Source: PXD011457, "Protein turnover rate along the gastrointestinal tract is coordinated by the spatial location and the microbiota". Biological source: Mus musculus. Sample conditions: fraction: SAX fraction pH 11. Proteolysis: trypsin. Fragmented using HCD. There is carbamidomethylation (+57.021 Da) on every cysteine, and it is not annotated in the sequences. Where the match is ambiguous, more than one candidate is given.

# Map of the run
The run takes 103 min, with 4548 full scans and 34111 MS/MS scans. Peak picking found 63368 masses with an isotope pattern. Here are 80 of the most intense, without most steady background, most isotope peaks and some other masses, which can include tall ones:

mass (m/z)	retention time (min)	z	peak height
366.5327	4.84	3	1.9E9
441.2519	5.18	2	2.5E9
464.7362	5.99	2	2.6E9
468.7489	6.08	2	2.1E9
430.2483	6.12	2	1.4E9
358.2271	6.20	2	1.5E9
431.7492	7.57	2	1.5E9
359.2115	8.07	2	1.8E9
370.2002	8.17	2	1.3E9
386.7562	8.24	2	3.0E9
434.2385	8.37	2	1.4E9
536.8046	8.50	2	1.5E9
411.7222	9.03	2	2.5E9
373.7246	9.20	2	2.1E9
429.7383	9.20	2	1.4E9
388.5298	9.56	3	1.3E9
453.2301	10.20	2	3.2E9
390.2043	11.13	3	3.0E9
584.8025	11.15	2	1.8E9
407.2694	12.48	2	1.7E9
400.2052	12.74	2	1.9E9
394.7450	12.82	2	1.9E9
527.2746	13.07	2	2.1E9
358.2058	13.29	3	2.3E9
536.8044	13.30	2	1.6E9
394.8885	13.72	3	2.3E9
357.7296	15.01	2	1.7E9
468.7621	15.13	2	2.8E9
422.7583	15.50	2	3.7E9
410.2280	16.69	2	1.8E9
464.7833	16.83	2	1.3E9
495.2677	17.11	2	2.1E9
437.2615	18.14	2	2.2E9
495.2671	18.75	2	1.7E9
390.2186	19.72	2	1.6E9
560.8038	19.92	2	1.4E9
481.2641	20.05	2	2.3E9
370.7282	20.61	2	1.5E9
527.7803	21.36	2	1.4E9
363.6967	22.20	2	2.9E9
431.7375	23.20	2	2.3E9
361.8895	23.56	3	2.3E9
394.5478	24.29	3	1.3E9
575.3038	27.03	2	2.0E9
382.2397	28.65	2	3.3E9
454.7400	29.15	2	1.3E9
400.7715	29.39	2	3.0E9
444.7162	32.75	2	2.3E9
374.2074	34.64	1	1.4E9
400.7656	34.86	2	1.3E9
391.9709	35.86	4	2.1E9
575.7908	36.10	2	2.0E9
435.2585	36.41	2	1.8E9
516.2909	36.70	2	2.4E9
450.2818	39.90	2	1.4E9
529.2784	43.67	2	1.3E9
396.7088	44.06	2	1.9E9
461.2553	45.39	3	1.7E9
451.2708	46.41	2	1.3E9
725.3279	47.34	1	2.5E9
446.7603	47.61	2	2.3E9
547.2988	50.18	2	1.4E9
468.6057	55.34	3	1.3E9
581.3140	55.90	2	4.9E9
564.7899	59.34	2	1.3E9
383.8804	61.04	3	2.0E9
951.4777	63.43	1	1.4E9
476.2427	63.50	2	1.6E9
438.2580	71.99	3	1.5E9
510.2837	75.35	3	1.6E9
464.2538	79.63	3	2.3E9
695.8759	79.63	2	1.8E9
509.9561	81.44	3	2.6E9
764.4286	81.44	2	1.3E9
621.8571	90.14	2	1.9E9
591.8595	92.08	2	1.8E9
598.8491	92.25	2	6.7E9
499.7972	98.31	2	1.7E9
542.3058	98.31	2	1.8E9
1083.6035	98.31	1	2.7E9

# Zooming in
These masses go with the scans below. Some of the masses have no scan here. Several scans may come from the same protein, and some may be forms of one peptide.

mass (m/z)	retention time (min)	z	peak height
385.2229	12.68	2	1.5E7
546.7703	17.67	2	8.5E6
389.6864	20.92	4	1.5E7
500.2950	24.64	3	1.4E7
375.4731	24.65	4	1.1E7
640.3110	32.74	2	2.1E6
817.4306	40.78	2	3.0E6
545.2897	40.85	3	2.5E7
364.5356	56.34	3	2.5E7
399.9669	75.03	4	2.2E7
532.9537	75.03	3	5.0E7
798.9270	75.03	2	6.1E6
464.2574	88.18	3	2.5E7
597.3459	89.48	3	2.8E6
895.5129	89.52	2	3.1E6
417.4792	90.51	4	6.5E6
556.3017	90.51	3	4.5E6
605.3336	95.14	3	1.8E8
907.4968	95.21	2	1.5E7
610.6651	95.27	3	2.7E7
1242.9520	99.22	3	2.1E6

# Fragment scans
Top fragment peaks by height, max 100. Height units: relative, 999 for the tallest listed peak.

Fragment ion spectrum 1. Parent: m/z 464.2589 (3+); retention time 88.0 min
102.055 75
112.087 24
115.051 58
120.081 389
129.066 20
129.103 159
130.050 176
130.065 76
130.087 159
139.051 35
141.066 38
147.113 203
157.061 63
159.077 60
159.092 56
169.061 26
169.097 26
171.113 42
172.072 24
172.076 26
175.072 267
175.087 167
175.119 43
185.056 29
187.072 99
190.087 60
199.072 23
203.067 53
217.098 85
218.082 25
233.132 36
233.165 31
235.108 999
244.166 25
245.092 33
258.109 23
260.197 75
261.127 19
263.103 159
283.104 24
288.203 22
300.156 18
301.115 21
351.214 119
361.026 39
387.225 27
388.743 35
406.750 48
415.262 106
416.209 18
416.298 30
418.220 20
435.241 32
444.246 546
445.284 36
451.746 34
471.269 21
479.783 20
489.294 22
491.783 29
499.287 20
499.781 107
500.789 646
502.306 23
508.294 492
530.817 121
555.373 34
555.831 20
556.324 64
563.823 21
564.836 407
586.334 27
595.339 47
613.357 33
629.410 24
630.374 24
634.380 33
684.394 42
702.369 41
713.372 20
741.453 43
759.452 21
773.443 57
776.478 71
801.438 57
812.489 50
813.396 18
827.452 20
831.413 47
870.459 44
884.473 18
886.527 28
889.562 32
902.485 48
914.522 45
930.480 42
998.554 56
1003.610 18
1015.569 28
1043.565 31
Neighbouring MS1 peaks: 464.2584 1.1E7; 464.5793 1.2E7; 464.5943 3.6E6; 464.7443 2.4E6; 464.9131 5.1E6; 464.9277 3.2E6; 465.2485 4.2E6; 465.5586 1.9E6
Assignment: DFIGEAWRLRK 0.99
From: L-threonine aldolase (Tha1, Q6XPS7)
Labelled peaks:
- imm(E), 102.055
- imm(R-NH3), 112.087
- imm(F), 120.081
- y1-H2O, 129.103
- y1-NH3, 130.087
- y1, 147.113
- int GE-CO, 159.077
- imm(W), 159.092
- int GE-H2O, 169.061
- int IG, 171.113
- int GE, 187.072
- a2, 235.108
- b2-H2O, 245.092
- int GEA, 258.109
- b2, 263.103
- int IGE, 300.156
- y6-NH3++, 406.750
- y6++, 415.262
- y3, 416.298
- y7-NH3++, 471.269
- y7++, 479.783
- y8-H2O++, 499.287
- y8-NH3++, 499.781
- y8++, 508.294
- y4-NH3, 555.373
- y9-H2O++, 555.831
- y9-NH3++, 556.324
- y9++, 564.836
- y5-NH3, 741.453
- y6-NH3, 812.489
- y8-NH3, 998.554
Probable second peptide in the scan: DSQGNLFRNVLK, charge 3, m/z 464.25; its peaks: b2 203.067, y2 260.197, y5 629.410, y6 776.478, y7 889.562, y8 1003.610

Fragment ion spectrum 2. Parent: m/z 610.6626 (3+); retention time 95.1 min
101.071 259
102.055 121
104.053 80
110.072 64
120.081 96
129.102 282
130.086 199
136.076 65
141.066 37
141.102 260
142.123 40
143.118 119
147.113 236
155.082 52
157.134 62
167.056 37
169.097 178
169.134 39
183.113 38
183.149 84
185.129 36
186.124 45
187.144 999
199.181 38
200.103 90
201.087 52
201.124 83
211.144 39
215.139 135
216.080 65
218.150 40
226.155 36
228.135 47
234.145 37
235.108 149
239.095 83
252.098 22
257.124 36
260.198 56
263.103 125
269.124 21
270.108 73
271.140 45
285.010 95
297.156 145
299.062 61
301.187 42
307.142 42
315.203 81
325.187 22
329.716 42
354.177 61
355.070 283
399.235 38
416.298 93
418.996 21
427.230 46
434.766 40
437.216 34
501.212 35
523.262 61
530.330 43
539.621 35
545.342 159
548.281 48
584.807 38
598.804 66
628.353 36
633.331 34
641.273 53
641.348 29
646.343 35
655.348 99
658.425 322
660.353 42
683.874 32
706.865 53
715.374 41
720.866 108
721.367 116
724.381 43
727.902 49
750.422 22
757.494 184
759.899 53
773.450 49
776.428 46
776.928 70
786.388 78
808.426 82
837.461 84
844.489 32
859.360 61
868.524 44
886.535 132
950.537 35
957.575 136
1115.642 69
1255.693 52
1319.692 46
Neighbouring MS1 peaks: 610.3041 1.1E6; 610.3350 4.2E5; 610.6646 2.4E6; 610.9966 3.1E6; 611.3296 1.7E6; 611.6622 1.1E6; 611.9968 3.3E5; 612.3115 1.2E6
Assignment: TLPAQGM(ox)GTAEVLERLK 0.99
From: Sphingosine-1-phosphate lyase 1 (Sgpl1, Q8R0X7)
Labelled peaks:
- imm(Q), 101.071
- imm(E), 102.055
- imm(M), 104.053
- y1-H2O, 129.102
- y1-NH3, 130.086
- y1, 147.113
- a2, 187.144
- b2, 215.139
- int AQG, 257.124
- y2, 260.198
- int PAQ, 297.156
- y5++, 329.716
- int PAQG, 354.177
- int LER, 399.235
- y3, 416.298
- y7-H2O++, 434.766
- int PAQGM(ox), 501.212
- y4, 545.342
- y12-CH4SO++, 628.353
- y5, 658.425
- y12++, 660.353
- y13-H2O++, 715.374
- y13++, 724.381
- y14-CH4SO++, 727.902
- y6, 757.494
- y14++, 759.899
- y15-CH4SO++, 776.428
- y15-CH4SO++ iso1, 776.928
- y15++, 808.426
- y7-H2O, 868.524
- y7, 886.535
- y8, 957.575
- y10, 1115.642
- y12-CH4SO, 1255.693
- y12, 1319.692

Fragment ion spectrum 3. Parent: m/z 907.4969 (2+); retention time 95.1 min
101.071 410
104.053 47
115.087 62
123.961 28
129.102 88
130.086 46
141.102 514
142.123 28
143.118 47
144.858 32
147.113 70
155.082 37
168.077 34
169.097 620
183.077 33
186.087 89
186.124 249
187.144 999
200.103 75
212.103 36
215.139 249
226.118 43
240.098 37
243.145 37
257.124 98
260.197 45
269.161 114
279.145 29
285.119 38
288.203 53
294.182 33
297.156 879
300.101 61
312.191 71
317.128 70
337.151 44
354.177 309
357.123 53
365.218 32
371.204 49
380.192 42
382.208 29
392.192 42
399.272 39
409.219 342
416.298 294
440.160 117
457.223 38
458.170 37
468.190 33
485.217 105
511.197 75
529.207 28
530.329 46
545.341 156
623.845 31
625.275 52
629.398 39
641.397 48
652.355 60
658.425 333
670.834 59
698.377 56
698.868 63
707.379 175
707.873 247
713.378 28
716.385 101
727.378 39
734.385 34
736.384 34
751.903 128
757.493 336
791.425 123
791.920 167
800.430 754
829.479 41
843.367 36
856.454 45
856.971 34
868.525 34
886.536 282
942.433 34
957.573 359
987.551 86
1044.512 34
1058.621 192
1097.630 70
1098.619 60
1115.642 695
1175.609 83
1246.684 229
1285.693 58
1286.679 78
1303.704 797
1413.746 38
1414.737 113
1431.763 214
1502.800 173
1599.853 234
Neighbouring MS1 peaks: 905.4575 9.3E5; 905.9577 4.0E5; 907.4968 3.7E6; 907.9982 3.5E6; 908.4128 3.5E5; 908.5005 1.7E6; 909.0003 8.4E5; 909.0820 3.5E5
Against scan 2, this peptide measures about 15.99 Da lighter. The peaks in common include scan 2's y2, y3, y4, y5, y6, y7, y8 and y10. Moved by the same mass, divided by the ion's charge: that scan's y12 to 1303.704, y12++ to 652.355, y13++ to 716.385, y14++ to 751.903, y15++ to 800.430.
Assignment: TLPAQGMGTAEVLERLK 0.99
From: Sphingosine-1-phosphate lyase 1 (Sgpl1, Q8R0X7)
Labelled peaks:
- imm(Q), 101.071
- imm(M), 104.053
- y1-H2O, 129.102
- y1-NH3, 130.086
- int PA-CO, 141.102
- y1, 147.113
- int PA, 169.097
- int QG, 186.087
- a2, 187.144
- int AQ, 200.103
- b2, 215.139
- int AQG, 257.124
- y2, 260.197
- b3-H2O, 294.182
- int PAQ, 297.156
- b3, 312.191
- int QGM, 317.128
- int PAQG, 354.177
- b4-H2O, 365.218
- y3-NH3, 399.272
- y3, 416.298
- int PAQGM, 485.217
- y4, 545.341
- y11++, 623.845
- y5-NH3, 641.397
- y12++, 652.355
- y5, 658.425
- y13-H2O++, 707.379
- y13-NH3++, 707.873
- y13++, 716.385
- y14++, 751.903
- y6, 757.493
- y15-H2O++, 791.425
- y15-NH3++, 791.920
- y15++, 800.430
- y16++, 856.971
- y7-H2O, 868.525
- y7, 886.536
- y8, 957.573
- y9, 1058.621
- y10-H2O, 1097.630
- y10-NH3, 1098.619
- y10, 1115.642
- y11, 1246.684
- y12-H2O, 1285.693
- y12-NH3, 1286.679
- y12, 1303.704
- y13-H2O, 1413.746
- y13-NH3, 1414.737
- y13, 1431.763
- y14, 1502.800
- y15, 1599.853

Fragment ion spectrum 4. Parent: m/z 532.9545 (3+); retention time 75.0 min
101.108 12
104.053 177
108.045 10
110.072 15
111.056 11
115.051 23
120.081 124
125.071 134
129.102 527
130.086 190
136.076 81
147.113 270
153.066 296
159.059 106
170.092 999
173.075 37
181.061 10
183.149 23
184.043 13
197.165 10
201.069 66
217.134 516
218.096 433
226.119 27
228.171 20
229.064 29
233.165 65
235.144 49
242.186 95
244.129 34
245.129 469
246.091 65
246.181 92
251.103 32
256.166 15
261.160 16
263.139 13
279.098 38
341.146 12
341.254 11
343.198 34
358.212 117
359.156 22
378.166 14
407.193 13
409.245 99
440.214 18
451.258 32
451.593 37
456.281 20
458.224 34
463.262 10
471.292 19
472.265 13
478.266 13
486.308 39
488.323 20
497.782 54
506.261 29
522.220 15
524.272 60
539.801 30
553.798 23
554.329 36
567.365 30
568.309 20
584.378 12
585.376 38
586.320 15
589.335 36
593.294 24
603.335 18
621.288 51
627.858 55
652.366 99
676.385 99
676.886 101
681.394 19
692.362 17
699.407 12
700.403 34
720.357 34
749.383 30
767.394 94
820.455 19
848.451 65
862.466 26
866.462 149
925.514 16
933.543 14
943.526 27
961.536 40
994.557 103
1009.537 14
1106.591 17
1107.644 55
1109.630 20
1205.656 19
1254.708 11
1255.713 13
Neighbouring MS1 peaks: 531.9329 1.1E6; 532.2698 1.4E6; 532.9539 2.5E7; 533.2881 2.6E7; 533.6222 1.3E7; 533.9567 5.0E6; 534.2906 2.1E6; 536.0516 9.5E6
Assignment: NMPFLKVDKDYVK 0.99
From: Sphingosine-1-phosphate lyase 1 (Sgpl1, Q8R0X7)
Labelled peaks:
- imm(K), 101.108
- imm(M), 104.053
- imm(F), 120.081
- y1-H2O, 129.102
- y1-NH3, 130.086
- imm(Y), 136.076
- y1, 147.113
- a2, 218.096
- y2-H2O, 228.171
- b2-NH3, 229.064
- b2, 246.091
- y2, 246.181
- int LKV, 341.254
- int KVD, 343.198
- int PFL, 358.212
- int DKD, 359.156
- int DYV, 378.166
- int KDY, 407.193
- y3, 409.245
- y11+++, 451.258
- y11+++ iso1, 451.593
- int LKVD, 456.281
- int VDKD, 458.224
- int KVDK, 471.292
- int PFLK, 486.308
- int FLKV, 488.323
- y8++, 497.782
- y4-H2O, 506.261
- int DKDY, 522.220
- y4, 524.272
- y9++, 554.329
- int PFLKV, 585.376
- y10++, 627.858
- y5, 652.366
- y11++, 676.385
- y11++ iso1, 676.886
- int PFLKVD, 700.403
- y6-H2O, 749.383
- y6, 767.394
- y7-H2O, 848.451
- y7, 866.462
- y8, 994.557
- y9, 1107.644
- y10, 1254.708
- y10 iso1, 1255.713

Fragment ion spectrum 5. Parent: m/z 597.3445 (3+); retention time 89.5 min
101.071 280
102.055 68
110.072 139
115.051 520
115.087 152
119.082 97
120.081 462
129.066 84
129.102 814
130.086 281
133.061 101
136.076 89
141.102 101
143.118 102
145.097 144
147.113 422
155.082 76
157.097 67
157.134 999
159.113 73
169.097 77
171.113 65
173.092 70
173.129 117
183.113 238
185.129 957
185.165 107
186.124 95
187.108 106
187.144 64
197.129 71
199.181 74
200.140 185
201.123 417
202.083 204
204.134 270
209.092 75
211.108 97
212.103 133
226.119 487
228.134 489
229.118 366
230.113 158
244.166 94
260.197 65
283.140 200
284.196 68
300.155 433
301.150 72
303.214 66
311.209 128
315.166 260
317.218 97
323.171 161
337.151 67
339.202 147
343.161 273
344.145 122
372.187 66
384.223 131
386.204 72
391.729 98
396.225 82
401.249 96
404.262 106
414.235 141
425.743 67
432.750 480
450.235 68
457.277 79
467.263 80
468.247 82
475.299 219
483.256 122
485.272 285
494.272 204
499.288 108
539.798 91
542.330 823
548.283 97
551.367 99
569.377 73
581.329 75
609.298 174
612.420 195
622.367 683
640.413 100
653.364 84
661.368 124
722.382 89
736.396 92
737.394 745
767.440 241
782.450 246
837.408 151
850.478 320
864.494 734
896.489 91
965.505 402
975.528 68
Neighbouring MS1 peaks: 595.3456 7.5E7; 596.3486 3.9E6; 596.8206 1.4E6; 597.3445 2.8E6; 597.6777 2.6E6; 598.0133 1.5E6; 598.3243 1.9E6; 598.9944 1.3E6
Assignment: IAVSNIVTQPPQPGAIGK 0.99
From: Trafficking protein particle complex 8 (Trappc8, A0A286YCX6)
Labelled peaks:
- imm(Q), 101.071
- y1-H2O, 129.102
- y1-NH3, 130.086
- y1, 147.113
- a2, 157.134
- y3++, 159.113
- b2, 185.129
- y2-H2O, 186.124
- y2-NH3, 187.108
- y2, 204.134
- int PGA, 226.119
- int QPG, 283.140
- b3, 284.196
- int VSN, 301.150
- int SNI, 315.166
- y3, 317.218
- int QPP, 323.171
- int PGAI, 339.202
- int AVSN, 372.187
- y8++, 384.223
- int PGAIG, 396.225
- int VSNI, 414.235
- y9++, 432.750
- a5, 457.277
- b5-H2O, 467.263
- b5-NH3, 468.247
- b5, 485.272
- y6, 542.330
- int PPQPGA, 548.283
- b6-NH3, 581.329
- y7-NH3, 653.364
- y8, 767.440
- y9, 864.494
- y10-NH3, 975.528

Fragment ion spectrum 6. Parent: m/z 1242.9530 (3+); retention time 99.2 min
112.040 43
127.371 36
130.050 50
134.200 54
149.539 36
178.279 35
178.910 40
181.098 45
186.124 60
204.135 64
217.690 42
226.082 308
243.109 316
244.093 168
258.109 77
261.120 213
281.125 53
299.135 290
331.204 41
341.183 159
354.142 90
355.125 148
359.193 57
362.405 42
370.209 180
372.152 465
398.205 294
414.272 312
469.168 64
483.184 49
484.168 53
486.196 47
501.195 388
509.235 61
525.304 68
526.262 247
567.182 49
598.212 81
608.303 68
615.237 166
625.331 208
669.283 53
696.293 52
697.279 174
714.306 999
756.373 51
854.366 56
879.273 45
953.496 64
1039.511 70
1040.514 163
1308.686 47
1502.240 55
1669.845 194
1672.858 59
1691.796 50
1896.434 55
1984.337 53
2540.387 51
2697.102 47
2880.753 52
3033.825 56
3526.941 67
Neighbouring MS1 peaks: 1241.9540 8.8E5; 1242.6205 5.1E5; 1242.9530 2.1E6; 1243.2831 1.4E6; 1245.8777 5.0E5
Assignment: no peptide assigned

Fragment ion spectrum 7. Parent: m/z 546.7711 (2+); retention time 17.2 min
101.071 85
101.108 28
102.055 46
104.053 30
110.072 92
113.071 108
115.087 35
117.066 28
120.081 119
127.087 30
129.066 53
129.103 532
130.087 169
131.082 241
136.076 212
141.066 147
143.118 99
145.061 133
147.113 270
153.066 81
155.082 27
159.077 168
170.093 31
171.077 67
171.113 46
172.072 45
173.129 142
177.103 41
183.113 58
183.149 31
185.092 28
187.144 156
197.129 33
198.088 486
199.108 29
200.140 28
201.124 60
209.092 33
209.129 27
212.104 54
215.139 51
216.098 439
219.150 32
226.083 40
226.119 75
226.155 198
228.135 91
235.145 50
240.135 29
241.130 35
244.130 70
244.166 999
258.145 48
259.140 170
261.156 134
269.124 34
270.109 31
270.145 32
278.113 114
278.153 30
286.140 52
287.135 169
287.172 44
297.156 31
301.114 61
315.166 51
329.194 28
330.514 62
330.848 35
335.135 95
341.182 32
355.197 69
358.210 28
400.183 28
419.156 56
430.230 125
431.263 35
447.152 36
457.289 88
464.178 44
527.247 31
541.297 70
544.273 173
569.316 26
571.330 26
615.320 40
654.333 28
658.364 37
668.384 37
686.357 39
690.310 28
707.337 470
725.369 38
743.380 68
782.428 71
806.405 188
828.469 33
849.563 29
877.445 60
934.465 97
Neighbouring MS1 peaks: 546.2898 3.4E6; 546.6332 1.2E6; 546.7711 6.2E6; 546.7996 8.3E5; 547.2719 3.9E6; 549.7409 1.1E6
Assignment: ASGAVYNGEPK 0.99
From: Sphingosine-1-phosphate lyase 1 (Sgpl1, Q8R0X7)
Labelled peaks:
- int GA-CO, 101.071
- imm(K), 101.108
- imm(E), 102.055
- int SG-CO, 117.066
- int GA, 129.066
- y1-H2O, 129.103
- y1-NH3, 130.087
- a2, 131.082
- imm(Y), 136.076
- b2-H2O, 141.066
- int AV-CO, 143.118
- int SG, 145.061
- y1, 147.113
- b2, 159.077
- int AV, 171.113
- int NG, 172.072
- b3-H2O, 198.088
- b3, 216.098
- y2-H2O, 226.155
- int GAV, 228.135
- y2, 244.166
- a4, 259.140
- b4-H2O, 269.124
- int YN, 278.113
- b4, 287.135
- int NGE, 301.114
- int SGAV, 315.166
- int YNG, 335.135
- y3-H2O, 355.197
- y4, 430.230
- int YNGE, 464.178
- y5-NH3, 527.247
- y5, 544.273
- y6-NH3, 690.310
- y6, 707.337
- y7, 806.405
- y8, 877.445
- y9, 934.465

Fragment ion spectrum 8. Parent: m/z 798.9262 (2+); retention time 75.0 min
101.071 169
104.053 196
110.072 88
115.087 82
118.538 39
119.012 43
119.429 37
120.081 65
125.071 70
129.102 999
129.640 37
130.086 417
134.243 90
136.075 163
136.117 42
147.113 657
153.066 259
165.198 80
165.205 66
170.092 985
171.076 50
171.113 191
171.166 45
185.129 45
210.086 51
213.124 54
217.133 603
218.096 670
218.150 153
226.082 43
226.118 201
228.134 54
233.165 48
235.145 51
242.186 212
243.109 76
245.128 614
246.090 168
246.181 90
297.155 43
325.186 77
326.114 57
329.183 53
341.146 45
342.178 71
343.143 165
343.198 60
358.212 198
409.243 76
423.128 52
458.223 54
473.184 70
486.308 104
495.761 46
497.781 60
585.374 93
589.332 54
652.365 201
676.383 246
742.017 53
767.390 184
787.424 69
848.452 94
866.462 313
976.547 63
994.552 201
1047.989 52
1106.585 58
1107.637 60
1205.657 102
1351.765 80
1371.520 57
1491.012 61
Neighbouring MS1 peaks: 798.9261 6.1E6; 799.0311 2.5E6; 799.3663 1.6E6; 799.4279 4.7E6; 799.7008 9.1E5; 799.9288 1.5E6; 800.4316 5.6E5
Same neutral mass as scan 4, in a different charge state and at about the same time. Shared peaks include scan 4's y3, y5, y6, y7, y8, y8++, y9 and y11++.
Assignment: NMPFLKVDKDYVK 0.99
From: Sphingosine-1-phosphate lyase 1 (Sgpl1, Q8R0X7)
Labelled peaks:
- imm(M), 104.053
- imm(F), 120.081
- y1-H2O, 129.102
- y1-NH3, 130.086
- imm(Y), 136.075
- y1, 147.113
- a2, 218.096
- b2, 246.090
- y2, 246.181
- b3-NH3, 326.114
- b3, 343.143
- int KVD, 343.198
- int PFL, 358.212
- y3, 409.243
- int VDKD, 458.223
- b4-NH3, 473.184
- int PFLK, 486.308
- y8++, 497.781
- int PFLKV, 585.374
- y5, 652.365
- y11++, 676.383
- y6, 767.390
- y7-H2O, 848.452
- y7, 866.462
- y8-H2O, 976.547
- y8, 994.552
- y9, 1107.637
- y11, 1351.765

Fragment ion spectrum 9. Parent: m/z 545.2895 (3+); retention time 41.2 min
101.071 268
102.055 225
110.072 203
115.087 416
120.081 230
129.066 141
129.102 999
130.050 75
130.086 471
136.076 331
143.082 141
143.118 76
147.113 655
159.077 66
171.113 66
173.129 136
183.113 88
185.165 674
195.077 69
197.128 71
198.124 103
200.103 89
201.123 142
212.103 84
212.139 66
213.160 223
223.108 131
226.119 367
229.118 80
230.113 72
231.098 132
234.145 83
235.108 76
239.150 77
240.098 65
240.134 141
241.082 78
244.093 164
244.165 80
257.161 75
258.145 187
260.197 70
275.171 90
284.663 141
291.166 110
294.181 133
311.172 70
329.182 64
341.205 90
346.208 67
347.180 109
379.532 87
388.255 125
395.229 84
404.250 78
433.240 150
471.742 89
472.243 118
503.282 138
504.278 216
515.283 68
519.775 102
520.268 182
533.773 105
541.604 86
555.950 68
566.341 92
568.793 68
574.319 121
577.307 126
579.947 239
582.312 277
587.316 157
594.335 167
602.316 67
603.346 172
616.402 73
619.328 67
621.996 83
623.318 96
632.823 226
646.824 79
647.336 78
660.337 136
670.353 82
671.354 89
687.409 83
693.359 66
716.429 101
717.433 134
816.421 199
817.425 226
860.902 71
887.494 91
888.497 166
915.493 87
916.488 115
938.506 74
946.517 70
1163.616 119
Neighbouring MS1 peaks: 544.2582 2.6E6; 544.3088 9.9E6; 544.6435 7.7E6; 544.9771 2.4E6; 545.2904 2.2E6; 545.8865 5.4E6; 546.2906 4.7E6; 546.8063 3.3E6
Assignment: IVEEPQSNRSVTFK 0.99
From: Serine/threonine-protein kinase OSR1 (Oxsr1, Q6P9R2)
Labelled peaks:
- imm(Q), 101.071
- imm(E), 102.055
- imm(F), 120.081
- y1-H2O, 129.102
- y1-NH3, 130.086
- y1, 147.113
- a2, 185.165
- b2, 213.160
- y5++, 291.166
- y2, 294.181
- y3, 395.229
- y10++, 582.312
- parent++, 817.425
- y8, 938.506
- y10, 1163.616

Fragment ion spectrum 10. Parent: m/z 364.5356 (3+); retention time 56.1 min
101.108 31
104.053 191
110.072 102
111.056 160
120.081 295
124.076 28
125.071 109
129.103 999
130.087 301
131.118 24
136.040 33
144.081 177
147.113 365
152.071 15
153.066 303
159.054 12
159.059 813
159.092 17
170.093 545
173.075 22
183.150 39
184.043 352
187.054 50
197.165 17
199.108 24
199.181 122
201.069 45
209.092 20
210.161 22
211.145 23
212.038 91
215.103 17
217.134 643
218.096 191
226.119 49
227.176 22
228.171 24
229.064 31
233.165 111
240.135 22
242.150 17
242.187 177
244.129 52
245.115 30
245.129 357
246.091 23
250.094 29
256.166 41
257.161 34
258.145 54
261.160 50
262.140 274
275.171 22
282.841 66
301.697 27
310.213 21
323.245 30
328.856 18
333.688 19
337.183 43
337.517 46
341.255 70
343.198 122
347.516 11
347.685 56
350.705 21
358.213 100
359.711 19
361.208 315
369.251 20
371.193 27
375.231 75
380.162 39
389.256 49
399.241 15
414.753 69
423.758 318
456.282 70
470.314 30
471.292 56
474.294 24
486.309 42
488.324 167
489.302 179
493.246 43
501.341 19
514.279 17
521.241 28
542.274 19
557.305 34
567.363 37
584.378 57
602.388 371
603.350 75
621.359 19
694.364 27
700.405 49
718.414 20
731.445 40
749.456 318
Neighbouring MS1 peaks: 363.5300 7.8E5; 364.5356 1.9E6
Against scan 8, the neutral mass is about 505.25 Da lighter. Shared peaks include that scan's b2 and y1. Moved by the same mass, divided by the ion's charge: that scan's y6 to 262.140 (y2 here), y7 to 361.208 (y3 here), y8 to 489.302 (y4 here), y9 to 602.388 (y5 here), y11++ to 423.758 (y7++ here).
Assignment: NMPFLKVDK 0.99
From: Sphingosine-1-phosphate lyase 1 (Sgpl1, Q8R0X7)
Labelled peaks:
- imm(K), 101.108
- imm(M), 104.053
- imm(F), 120.081
- y1-H2O, 129.103
- y1-NH3, 130.087
- y1, 147.113
- a2, 218.096
- b2-NH3, 229.064
- y2-H2O, 244.129
- y2-NH3, 245.115
- b2, 246.091
- y2, 262.140
- y7+++, 282.841
- y5++, 301.697
- int LKV, 341.255
- y3-H2O, 343.198
- int PFL, 358.213
- y3, 361.208
- y6++, 375.231
- int FLK, 389.256
- y7-H2O++, 414.753
- y7++, 423.758
- int LKVD, 456.282
- y4-H2O, 471.292
- int PFLK, 486.309
- int FLKV, 488.324
- y4, 489.302
- y5-H2O, 584.378
- y5, 602.388
- int PFLKVD, 700.405
- y6-H2O, 731.445
- y6, 749.456

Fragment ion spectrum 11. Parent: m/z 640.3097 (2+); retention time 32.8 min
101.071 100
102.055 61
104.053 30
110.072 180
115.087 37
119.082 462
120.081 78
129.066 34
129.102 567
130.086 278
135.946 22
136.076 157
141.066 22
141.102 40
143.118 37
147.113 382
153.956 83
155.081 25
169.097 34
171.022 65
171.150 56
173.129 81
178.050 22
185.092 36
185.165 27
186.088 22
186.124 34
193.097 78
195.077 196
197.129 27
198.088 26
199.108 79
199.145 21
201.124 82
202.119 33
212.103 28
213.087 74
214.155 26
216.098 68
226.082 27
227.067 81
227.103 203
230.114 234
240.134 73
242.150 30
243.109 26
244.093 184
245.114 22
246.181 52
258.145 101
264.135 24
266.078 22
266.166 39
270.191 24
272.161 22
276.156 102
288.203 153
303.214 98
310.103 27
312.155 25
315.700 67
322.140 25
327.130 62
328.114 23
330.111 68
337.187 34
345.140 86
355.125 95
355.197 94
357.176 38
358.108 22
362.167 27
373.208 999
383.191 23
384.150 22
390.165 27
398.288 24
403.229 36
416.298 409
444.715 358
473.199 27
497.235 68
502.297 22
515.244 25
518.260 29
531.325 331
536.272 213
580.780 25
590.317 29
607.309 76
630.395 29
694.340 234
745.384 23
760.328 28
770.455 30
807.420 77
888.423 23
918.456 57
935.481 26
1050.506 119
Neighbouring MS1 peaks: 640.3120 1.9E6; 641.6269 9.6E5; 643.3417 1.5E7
Assignment: TQDQLSAYPEK 0.99
From: Trafficking protein particle complex 8 (Trappc8, A0A286YCX6)
Labelled peaks:
- imm(Q), 101.071
- imm(E), 102.055
- y1-H2O, 129.102
- y1-NH3, 130.086
- imm(Y), 136.076
- y1, 147.113
- a2, 202.119
- b2-H2O, 212.103
- b2-NH3, 213.087
- b2, 230.114
- y2-H2O, 258.145
- int LSA, 272.161
- y2, 276.156
- int SAY, 322.140
- b3-H2O, 327.130
- b3-NH3, 328.114
- b3, 345.140
- y3-H2O, 355.197
- int DQL, 357.176
- y3, 373.208
- int YPE, 390.165
- b4, 473.199
- y4-H2O, 518.260
- y4, 536.272
- y10-H2O++, 580.780
- y5, 607.309
- y6, 694.340
- y7, 807.420
- y8-NH3, 918.456
- y8, 935.481
- y9, 1050.506

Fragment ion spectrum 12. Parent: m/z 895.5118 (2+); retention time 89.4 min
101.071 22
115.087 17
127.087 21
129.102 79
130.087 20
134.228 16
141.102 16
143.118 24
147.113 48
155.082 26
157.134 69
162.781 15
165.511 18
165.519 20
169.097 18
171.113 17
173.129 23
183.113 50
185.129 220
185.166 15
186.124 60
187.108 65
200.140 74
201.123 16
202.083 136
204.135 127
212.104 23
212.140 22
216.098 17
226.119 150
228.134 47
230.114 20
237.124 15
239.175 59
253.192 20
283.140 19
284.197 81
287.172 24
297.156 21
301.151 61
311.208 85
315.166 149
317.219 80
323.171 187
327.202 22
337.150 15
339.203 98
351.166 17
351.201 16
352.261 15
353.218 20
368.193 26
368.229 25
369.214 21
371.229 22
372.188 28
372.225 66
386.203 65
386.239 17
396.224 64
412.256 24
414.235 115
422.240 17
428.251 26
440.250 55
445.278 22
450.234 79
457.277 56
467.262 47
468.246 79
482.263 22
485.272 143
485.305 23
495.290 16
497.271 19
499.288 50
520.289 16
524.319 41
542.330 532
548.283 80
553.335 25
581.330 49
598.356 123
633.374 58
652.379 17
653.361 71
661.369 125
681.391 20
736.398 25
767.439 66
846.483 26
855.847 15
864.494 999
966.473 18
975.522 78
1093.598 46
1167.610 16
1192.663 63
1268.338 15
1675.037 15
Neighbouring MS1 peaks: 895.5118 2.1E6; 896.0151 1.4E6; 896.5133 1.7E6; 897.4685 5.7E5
Same neutral mass as scan 5, at another charge and at about the same time. Recurring here: that scan's b3, b5, y1, y2, y3, y6, y8 and y9.
Assignment: IAVSNIVTQPPQPGAIGK 0.99
From: Trafficking protein particle complex 8 (Trappc8, A0A286YCX6)
Labelled peaks:
- imm(Q), 101.071
- int PG-CO, 127.087
- y1-H2O, 129.102
- y1-NH3, 130.087
- int AV-CO, 143.118
- y1, 147.113
- int PG, 155.082
- a2, 157.134
- int AV, 171.113
- int VT-CO, 173.129
- int VT-H2O, 183.113
- b2, 185.129
- y2-H2O, 186.124
- y2-NH3, 187.108
- int NI-CO, 200.140
- int VT, 201.123
- int SN, 202.083
- y2, 204.135
- int TQ-H2O, 212.104
- int QP, 226.119
- int NI, 228.134
- int TQ, 230.114
- int QPG, 283.140
- b3, 284.197
- int SNI-H2O, 297.156
- int VSN, 301.151
- int SNI, 315.166
- y3, 317.219
- int QPP, 323.171
- int NIV, 327.202
- int PGAI, 339.203
- b4-H2O, 353.218
- b4, 371.229
- int AVSN, 372.188
- int PGAIG, 396.224
- int VSNI, 414.235
- y5-NH3, 428.251
- y5, 445.278
- a5, 457.277
- b5-H2O, 467.262
- b5-NH3, 468.246
- b5, 485.272
- y6, 542.330
- int PPQPGA, 548.283
- b6-NH3, 581.330
- b6, 598.356
- y7-NH3, 653.361
- y8, 767.439
- y9, 864.494
- y10-NH3, 975.522
- y11, 1093.598
- y12, 1192.663

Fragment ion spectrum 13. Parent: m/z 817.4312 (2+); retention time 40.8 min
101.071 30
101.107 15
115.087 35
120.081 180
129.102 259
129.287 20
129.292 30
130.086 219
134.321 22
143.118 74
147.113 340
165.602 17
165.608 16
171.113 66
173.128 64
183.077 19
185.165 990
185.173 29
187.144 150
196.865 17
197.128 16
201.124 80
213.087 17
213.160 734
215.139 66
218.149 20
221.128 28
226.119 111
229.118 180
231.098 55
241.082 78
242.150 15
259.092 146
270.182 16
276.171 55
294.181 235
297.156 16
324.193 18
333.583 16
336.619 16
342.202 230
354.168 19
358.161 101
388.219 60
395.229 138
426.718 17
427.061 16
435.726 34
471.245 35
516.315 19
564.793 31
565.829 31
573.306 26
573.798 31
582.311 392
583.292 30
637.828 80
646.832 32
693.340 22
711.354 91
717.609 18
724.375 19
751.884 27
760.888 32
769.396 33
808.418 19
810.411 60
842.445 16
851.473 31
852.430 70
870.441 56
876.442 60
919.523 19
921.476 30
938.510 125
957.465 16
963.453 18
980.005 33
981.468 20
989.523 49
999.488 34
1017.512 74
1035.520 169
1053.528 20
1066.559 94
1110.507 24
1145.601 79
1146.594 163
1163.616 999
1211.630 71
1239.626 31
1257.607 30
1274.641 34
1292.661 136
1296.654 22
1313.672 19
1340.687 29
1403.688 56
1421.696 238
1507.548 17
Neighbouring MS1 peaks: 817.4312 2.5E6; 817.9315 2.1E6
The same neutral mass as scan 9, at another charge and at about the same time. Recurring here: that scan's b2, y1, y2, y3, y8, y10 and y10++.
Assignment: IVEEPQSNRSVTFK 0.99
From: Serine/threonine-protein kinase OSR1 (Oxsr1, Q6P9R2)
Labelled peaks:
- imm(Q), 101.071
- imm(K), 101.107
- imm(F), 120.081
- y1-H2O, 129.102
- y1-NH3, 130.086
- y1, 147.113
- int VT-CO, 173.128
- a2, 185.165
- int VT, 201.124
- b2, 213.160
- int PQ, 226.119
- int VE, 229.118
- int EE-CO, 231.098
- int EE-H2O, 241.082
- int EE, 259.092
- y2-H2O, 276.171
- y2, 294.181
- b3-H2O, 324.193
- b3, 342.202
- int VEE, 358.161
- y3, 395.229
- b4, 471.245
- y10-H2O++, 573.306
- y10-NH3++, 573.798
- y10++, 582.311
- int PQSNR, 583.292
- y11-H2O++, 637.828
- y11++, 646.832
- y12++, 711.354
- y13-H2O++, 751.884
- y13++, 760.888
- parent-H2O++, 808.418
- y7, 851.473
- y8-NH3, 921.476
- y8, 938.510
- b9-H2O, 1035.520
- b9, 1053.528
- y9, 1066.559
- y10-H2O, 1145.601
- y10-NH3, 1146.594
- y10, 1163.616
- a11, 1211.630
- b11, 1239.626
- y11-H2O, 1274.641
- y11, 1292.661
- b12, 1340.687
- y12-H2O, 1403.688
- y12, 1421.696

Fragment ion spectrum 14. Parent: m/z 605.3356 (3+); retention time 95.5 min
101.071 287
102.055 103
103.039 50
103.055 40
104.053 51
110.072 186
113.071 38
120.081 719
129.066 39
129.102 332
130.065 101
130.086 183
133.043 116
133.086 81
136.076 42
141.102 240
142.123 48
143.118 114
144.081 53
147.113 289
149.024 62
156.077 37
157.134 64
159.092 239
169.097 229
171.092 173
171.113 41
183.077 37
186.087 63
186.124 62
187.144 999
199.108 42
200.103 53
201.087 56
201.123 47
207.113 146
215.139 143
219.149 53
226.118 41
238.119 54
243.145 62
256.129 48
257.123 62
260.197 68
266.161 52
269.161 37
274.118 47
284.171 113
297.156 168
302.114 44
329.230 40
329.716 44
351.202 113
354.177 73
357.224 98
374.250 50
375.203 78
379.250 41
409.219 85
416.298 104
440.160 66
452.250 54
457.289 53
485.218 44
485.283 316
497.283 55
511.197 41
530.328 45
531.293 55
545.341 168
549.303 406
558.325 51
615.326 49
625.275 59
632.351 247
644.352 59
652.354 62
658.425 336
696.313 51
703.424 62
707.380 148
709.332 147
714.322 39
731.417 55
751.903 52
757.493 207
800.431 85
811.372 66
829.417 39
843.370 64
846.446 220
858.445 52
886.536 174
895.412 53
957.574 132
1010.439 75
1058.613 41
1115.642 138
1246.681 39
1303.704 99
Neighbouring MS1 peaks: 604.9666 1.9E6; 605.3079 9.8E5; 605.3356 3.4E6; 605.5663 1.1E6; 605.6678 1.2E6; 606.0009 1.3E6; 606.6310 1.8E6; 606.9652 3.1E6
Same neutral mass as scan 3, in a different charge state and at about the same time. The peaks in common include scan 3's y8, y9, y10, y11, y12, y12++, y14++ and y15++.
Assignment: TLPAQGMGTAEVLERLK 0.99
From: Sphingosine-1-phosphate lyase 1 (Sgpl1, Q8R0X7)
Labelled peaks:
- imm(Q), 101.071
- imm(E), 102.055
- imm(M), 104.053
- y1-H2O, 129.102
- y1-NH3, 130.086
- y1, 147.113
- a2, 187.144
- b2, 215.139
- int AQG, 257.123
- y2, 260.197
- int PAQ, 297.156
- y5++, 329.716
- int PAQG, 354.177
- y6++, 379.250
- y3, 416.298
- int PAQGM, 485.218
- y4, 545.341
- y10++, 558.325
- y11-NH3++, 615.326
- y12++, 652.354
- y5, 658.425
- y13-H2O++, 707.380
- y14++, 751.903
- y6, 757.493
- y15++, 800.431
- y7, 886.536
- y8, 957.574
- y9, 1058.613
- y10, 1115.642
- y11, 1246.681
- y12, 1303.704

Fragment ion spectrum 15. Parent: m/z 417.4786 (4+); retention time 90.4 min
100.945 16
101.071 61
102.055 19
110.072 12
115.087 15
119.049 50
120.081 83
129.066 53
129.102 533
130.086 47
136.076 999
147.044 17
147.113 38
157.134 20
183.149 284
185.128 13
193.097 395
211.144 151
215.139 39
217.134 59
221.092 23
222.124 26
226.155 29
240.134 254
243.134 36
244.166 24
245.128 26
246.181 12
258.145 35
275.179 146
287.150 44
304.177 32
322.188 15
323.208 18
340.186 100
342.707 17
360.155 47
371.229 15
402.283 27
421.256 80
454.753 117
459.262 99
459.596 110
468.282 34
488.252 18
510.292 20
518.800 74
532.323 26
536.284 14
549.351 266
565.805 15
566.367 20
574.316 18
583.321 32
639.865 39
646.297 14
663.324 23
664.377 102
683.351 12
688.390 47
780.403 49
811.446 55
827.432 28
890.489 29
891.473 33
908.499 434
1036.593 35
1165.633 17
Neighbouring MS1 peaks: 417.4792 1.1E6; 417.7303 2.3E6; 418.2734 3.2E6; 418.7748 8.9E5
Assignment: AGYPLEKPFDFRVK 0.99
From: Sphingosine-1-phosphate lyase 1 (Sgpl1, Q8R0X7)
Labelled peaks:
- a2, 101.071
- imm(E), 102.055
- imm(F), 120.081
- b2, 129.066
- y1-H2O, 129.102
- y1-NH3, 130.086
- imm(Y), 136.076
- y1, 147.113
- int PL-CO, 183.149
- int GY-CO, 193.097
- int PL, 211.144
- int LE-CO, 215.139
- int PF-CO, 217.134
- int GY, 221.092
- int KP, 226.155
- int EK-H2O, 240.134
- int LE, 243.134
- int PF, 245.128
- y2, 246.181
- int EK, 258.145
- y4++, 275.179
- int FR, 304.177
- int PLE, 340.186
- int PFD, 360.155
- int LEK, 371.229
- y3, 402.283
- y7++, 454.753
- y11+++, 459.262
- y11+++ iso1, 459.596
- int PLEK, 468.282
- int KPFD, 488.252
- y8-NH3++, 510.292
- y8++, 518.800
- y4-NH3, 532.323
- y4, 549.351
- y9-H2O++, 574.316
- y9++, 583.321
- y10++, 639.865
- int PFDFR, 663.324
- y5, 664.377
- y11++, 688.390
- y6, 811.446
- y7-H2O, 890.489
- y7-NH3, 891.473
- y7, 908.499
- y8, 1036.593
- y9, 1165.633

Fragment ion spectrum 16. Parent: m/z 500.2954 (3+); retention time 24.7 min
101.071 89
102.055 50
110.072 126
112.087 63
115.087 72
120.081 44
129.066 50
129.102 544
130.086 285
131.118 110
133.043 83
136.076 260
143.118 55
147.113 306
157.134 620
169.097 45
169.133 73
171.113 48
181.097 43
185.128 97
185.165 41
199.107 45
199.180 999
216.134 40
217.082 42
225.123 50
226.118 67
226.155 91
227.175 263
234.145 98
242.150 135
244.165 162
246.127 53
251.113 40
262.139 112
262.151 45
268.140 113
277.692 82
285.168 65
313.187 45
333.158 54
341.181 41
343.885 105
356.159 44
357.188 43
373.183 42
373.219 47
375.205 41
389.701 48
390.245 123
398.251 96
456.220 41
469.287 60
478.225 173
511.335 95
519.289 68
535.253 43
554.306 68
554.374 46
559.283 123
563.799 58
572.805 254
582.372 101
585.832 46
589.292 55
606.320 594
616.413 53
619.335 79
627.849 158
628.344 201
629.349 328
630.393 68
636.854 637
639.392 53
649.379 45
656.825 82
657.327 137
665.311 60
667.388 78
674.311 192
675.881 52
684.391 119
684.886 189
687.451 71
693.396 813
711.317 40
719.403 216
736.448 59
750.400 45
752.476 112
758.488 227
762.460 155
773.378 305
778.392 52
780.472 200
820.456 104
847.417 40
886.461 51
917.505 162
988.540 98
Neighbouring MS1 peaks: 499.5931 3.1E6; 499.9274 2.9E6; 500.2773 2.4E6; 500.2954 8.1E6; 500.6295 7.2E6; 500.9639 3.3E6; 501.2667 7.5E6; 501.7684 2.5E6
Assignment: ILQRAPTISERSK 0.99
From: Serine/threonine-protein kinase OSR1 (Oxsr1, Q6P9R2)
Labelled peaks:
- imm(Q), 101.071
- imm(E), 102.055
- imm(R-NH3), 112.087
- y1-H2O, 129.102
- y1-NH3, 130.086
- y1, 147.113
- int AP, 169.097
- int PT-CO, 171.113
- int PT-H2O, 181.097
- int PT, 199.107
- a2, 199.180
- y2-H2O, 216.134
- int SE, 217.082
- b2, 227.175
- y2, 234.145
- int LQ, 242.150
- int QR, 285.168
- int SER, 373.183
- y3-NH3, 373.219
- y3, 390.245
- int LQR, 398.251
- int LQRA, 469.287
- b4, 511.335
- y4, 519.289
- a5, 554.374
- b5, 582.372
- y5-NH3, 589.292
- y5, 606.320
- y11-H2O++, 627.849
- y11-NH3++, 628.344
- y11++, 636.854
- y12-H2O++, 684.391
- y12-NH3++, 684.886
- y12++, 693.396
- y6, 719.403
- a7, 752.476
- b7-H2O, 762.460
- b7, 780.472
- y7, 820.456
- y8, 917.505
- y9, 988.540

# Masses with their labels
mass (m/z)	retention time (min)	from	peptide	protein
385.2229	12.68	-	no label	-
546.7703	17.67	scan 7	ASGAVYNGEPK	Sgpl1
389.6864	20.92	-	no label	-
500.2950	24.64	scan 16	ILQRAPTISERSK	Oxsr1
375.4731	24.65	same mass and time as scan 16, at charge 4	ILQRAPTISERSK	Oxsr1
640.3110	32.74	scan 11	TQDQLSAYPEK	Trappc8
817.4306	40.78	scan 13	IVEEPQSNRSVTFK	Oxsr1
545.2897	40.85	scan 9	IVEEPQSNRSVTFK	Oxsr1
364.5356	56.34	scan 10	NMPFLKVDK	Sgpl1
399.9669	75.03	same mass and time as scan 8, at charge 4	NMPFLKVDKDYVK	Sgpl1
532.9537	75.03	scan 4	NMPFLKVDKDYVK	Sgpl1
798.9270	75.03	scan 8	NMPFLKVDKDYVK	Sgpl1
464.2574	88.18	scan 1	DFIGEAWRLRK	Tha1
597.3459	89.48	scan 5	IAVSNIVTQPPQPGAIGK	Trappc8
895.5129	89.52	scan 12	IAVSNIVTQPPQPGAIGK	Trappc8
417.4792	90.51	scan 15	AGYPLEKPFDFRVK	Sgpl1
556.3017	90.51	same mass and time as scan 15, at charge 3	AGYPLEKPFDFRVK	Sgpl1
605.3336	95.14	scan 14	TLPAQGMGTAEVLERLK	Sgpl1
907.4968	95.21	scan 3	TLPAQGMGTAEVLERLK	Sgpl1
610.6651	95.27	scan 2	TLPAQGM(ox)GTAEVLERLK	Sgpl1
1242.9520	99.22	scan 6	no label	-

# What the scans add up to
- Scans 2, 3, 4, 7, 8, 10, 14 and 15: 5 peptides of Sphingosine-1-phosphate lyase 1 (Sgpl1, Q8R0X7). These scans cover residues 102-131, 145-155 and 329-342 of its 568 residues.
- Scans 5, 11 and 12: 2 peptides of Trafficking protein particle complex 8 (Trappc8, A0A286YCX6). These scans cover residues 70-87 and 1210-1220 of its 1437 residues.
- Scans 9, 13 and 16: 2 peptides of Serine/threonine-protein kinase OSR1 (Oxsr1, Q6P9R2). These scans cover residues 304-316 and 489-502 of its 527 residues.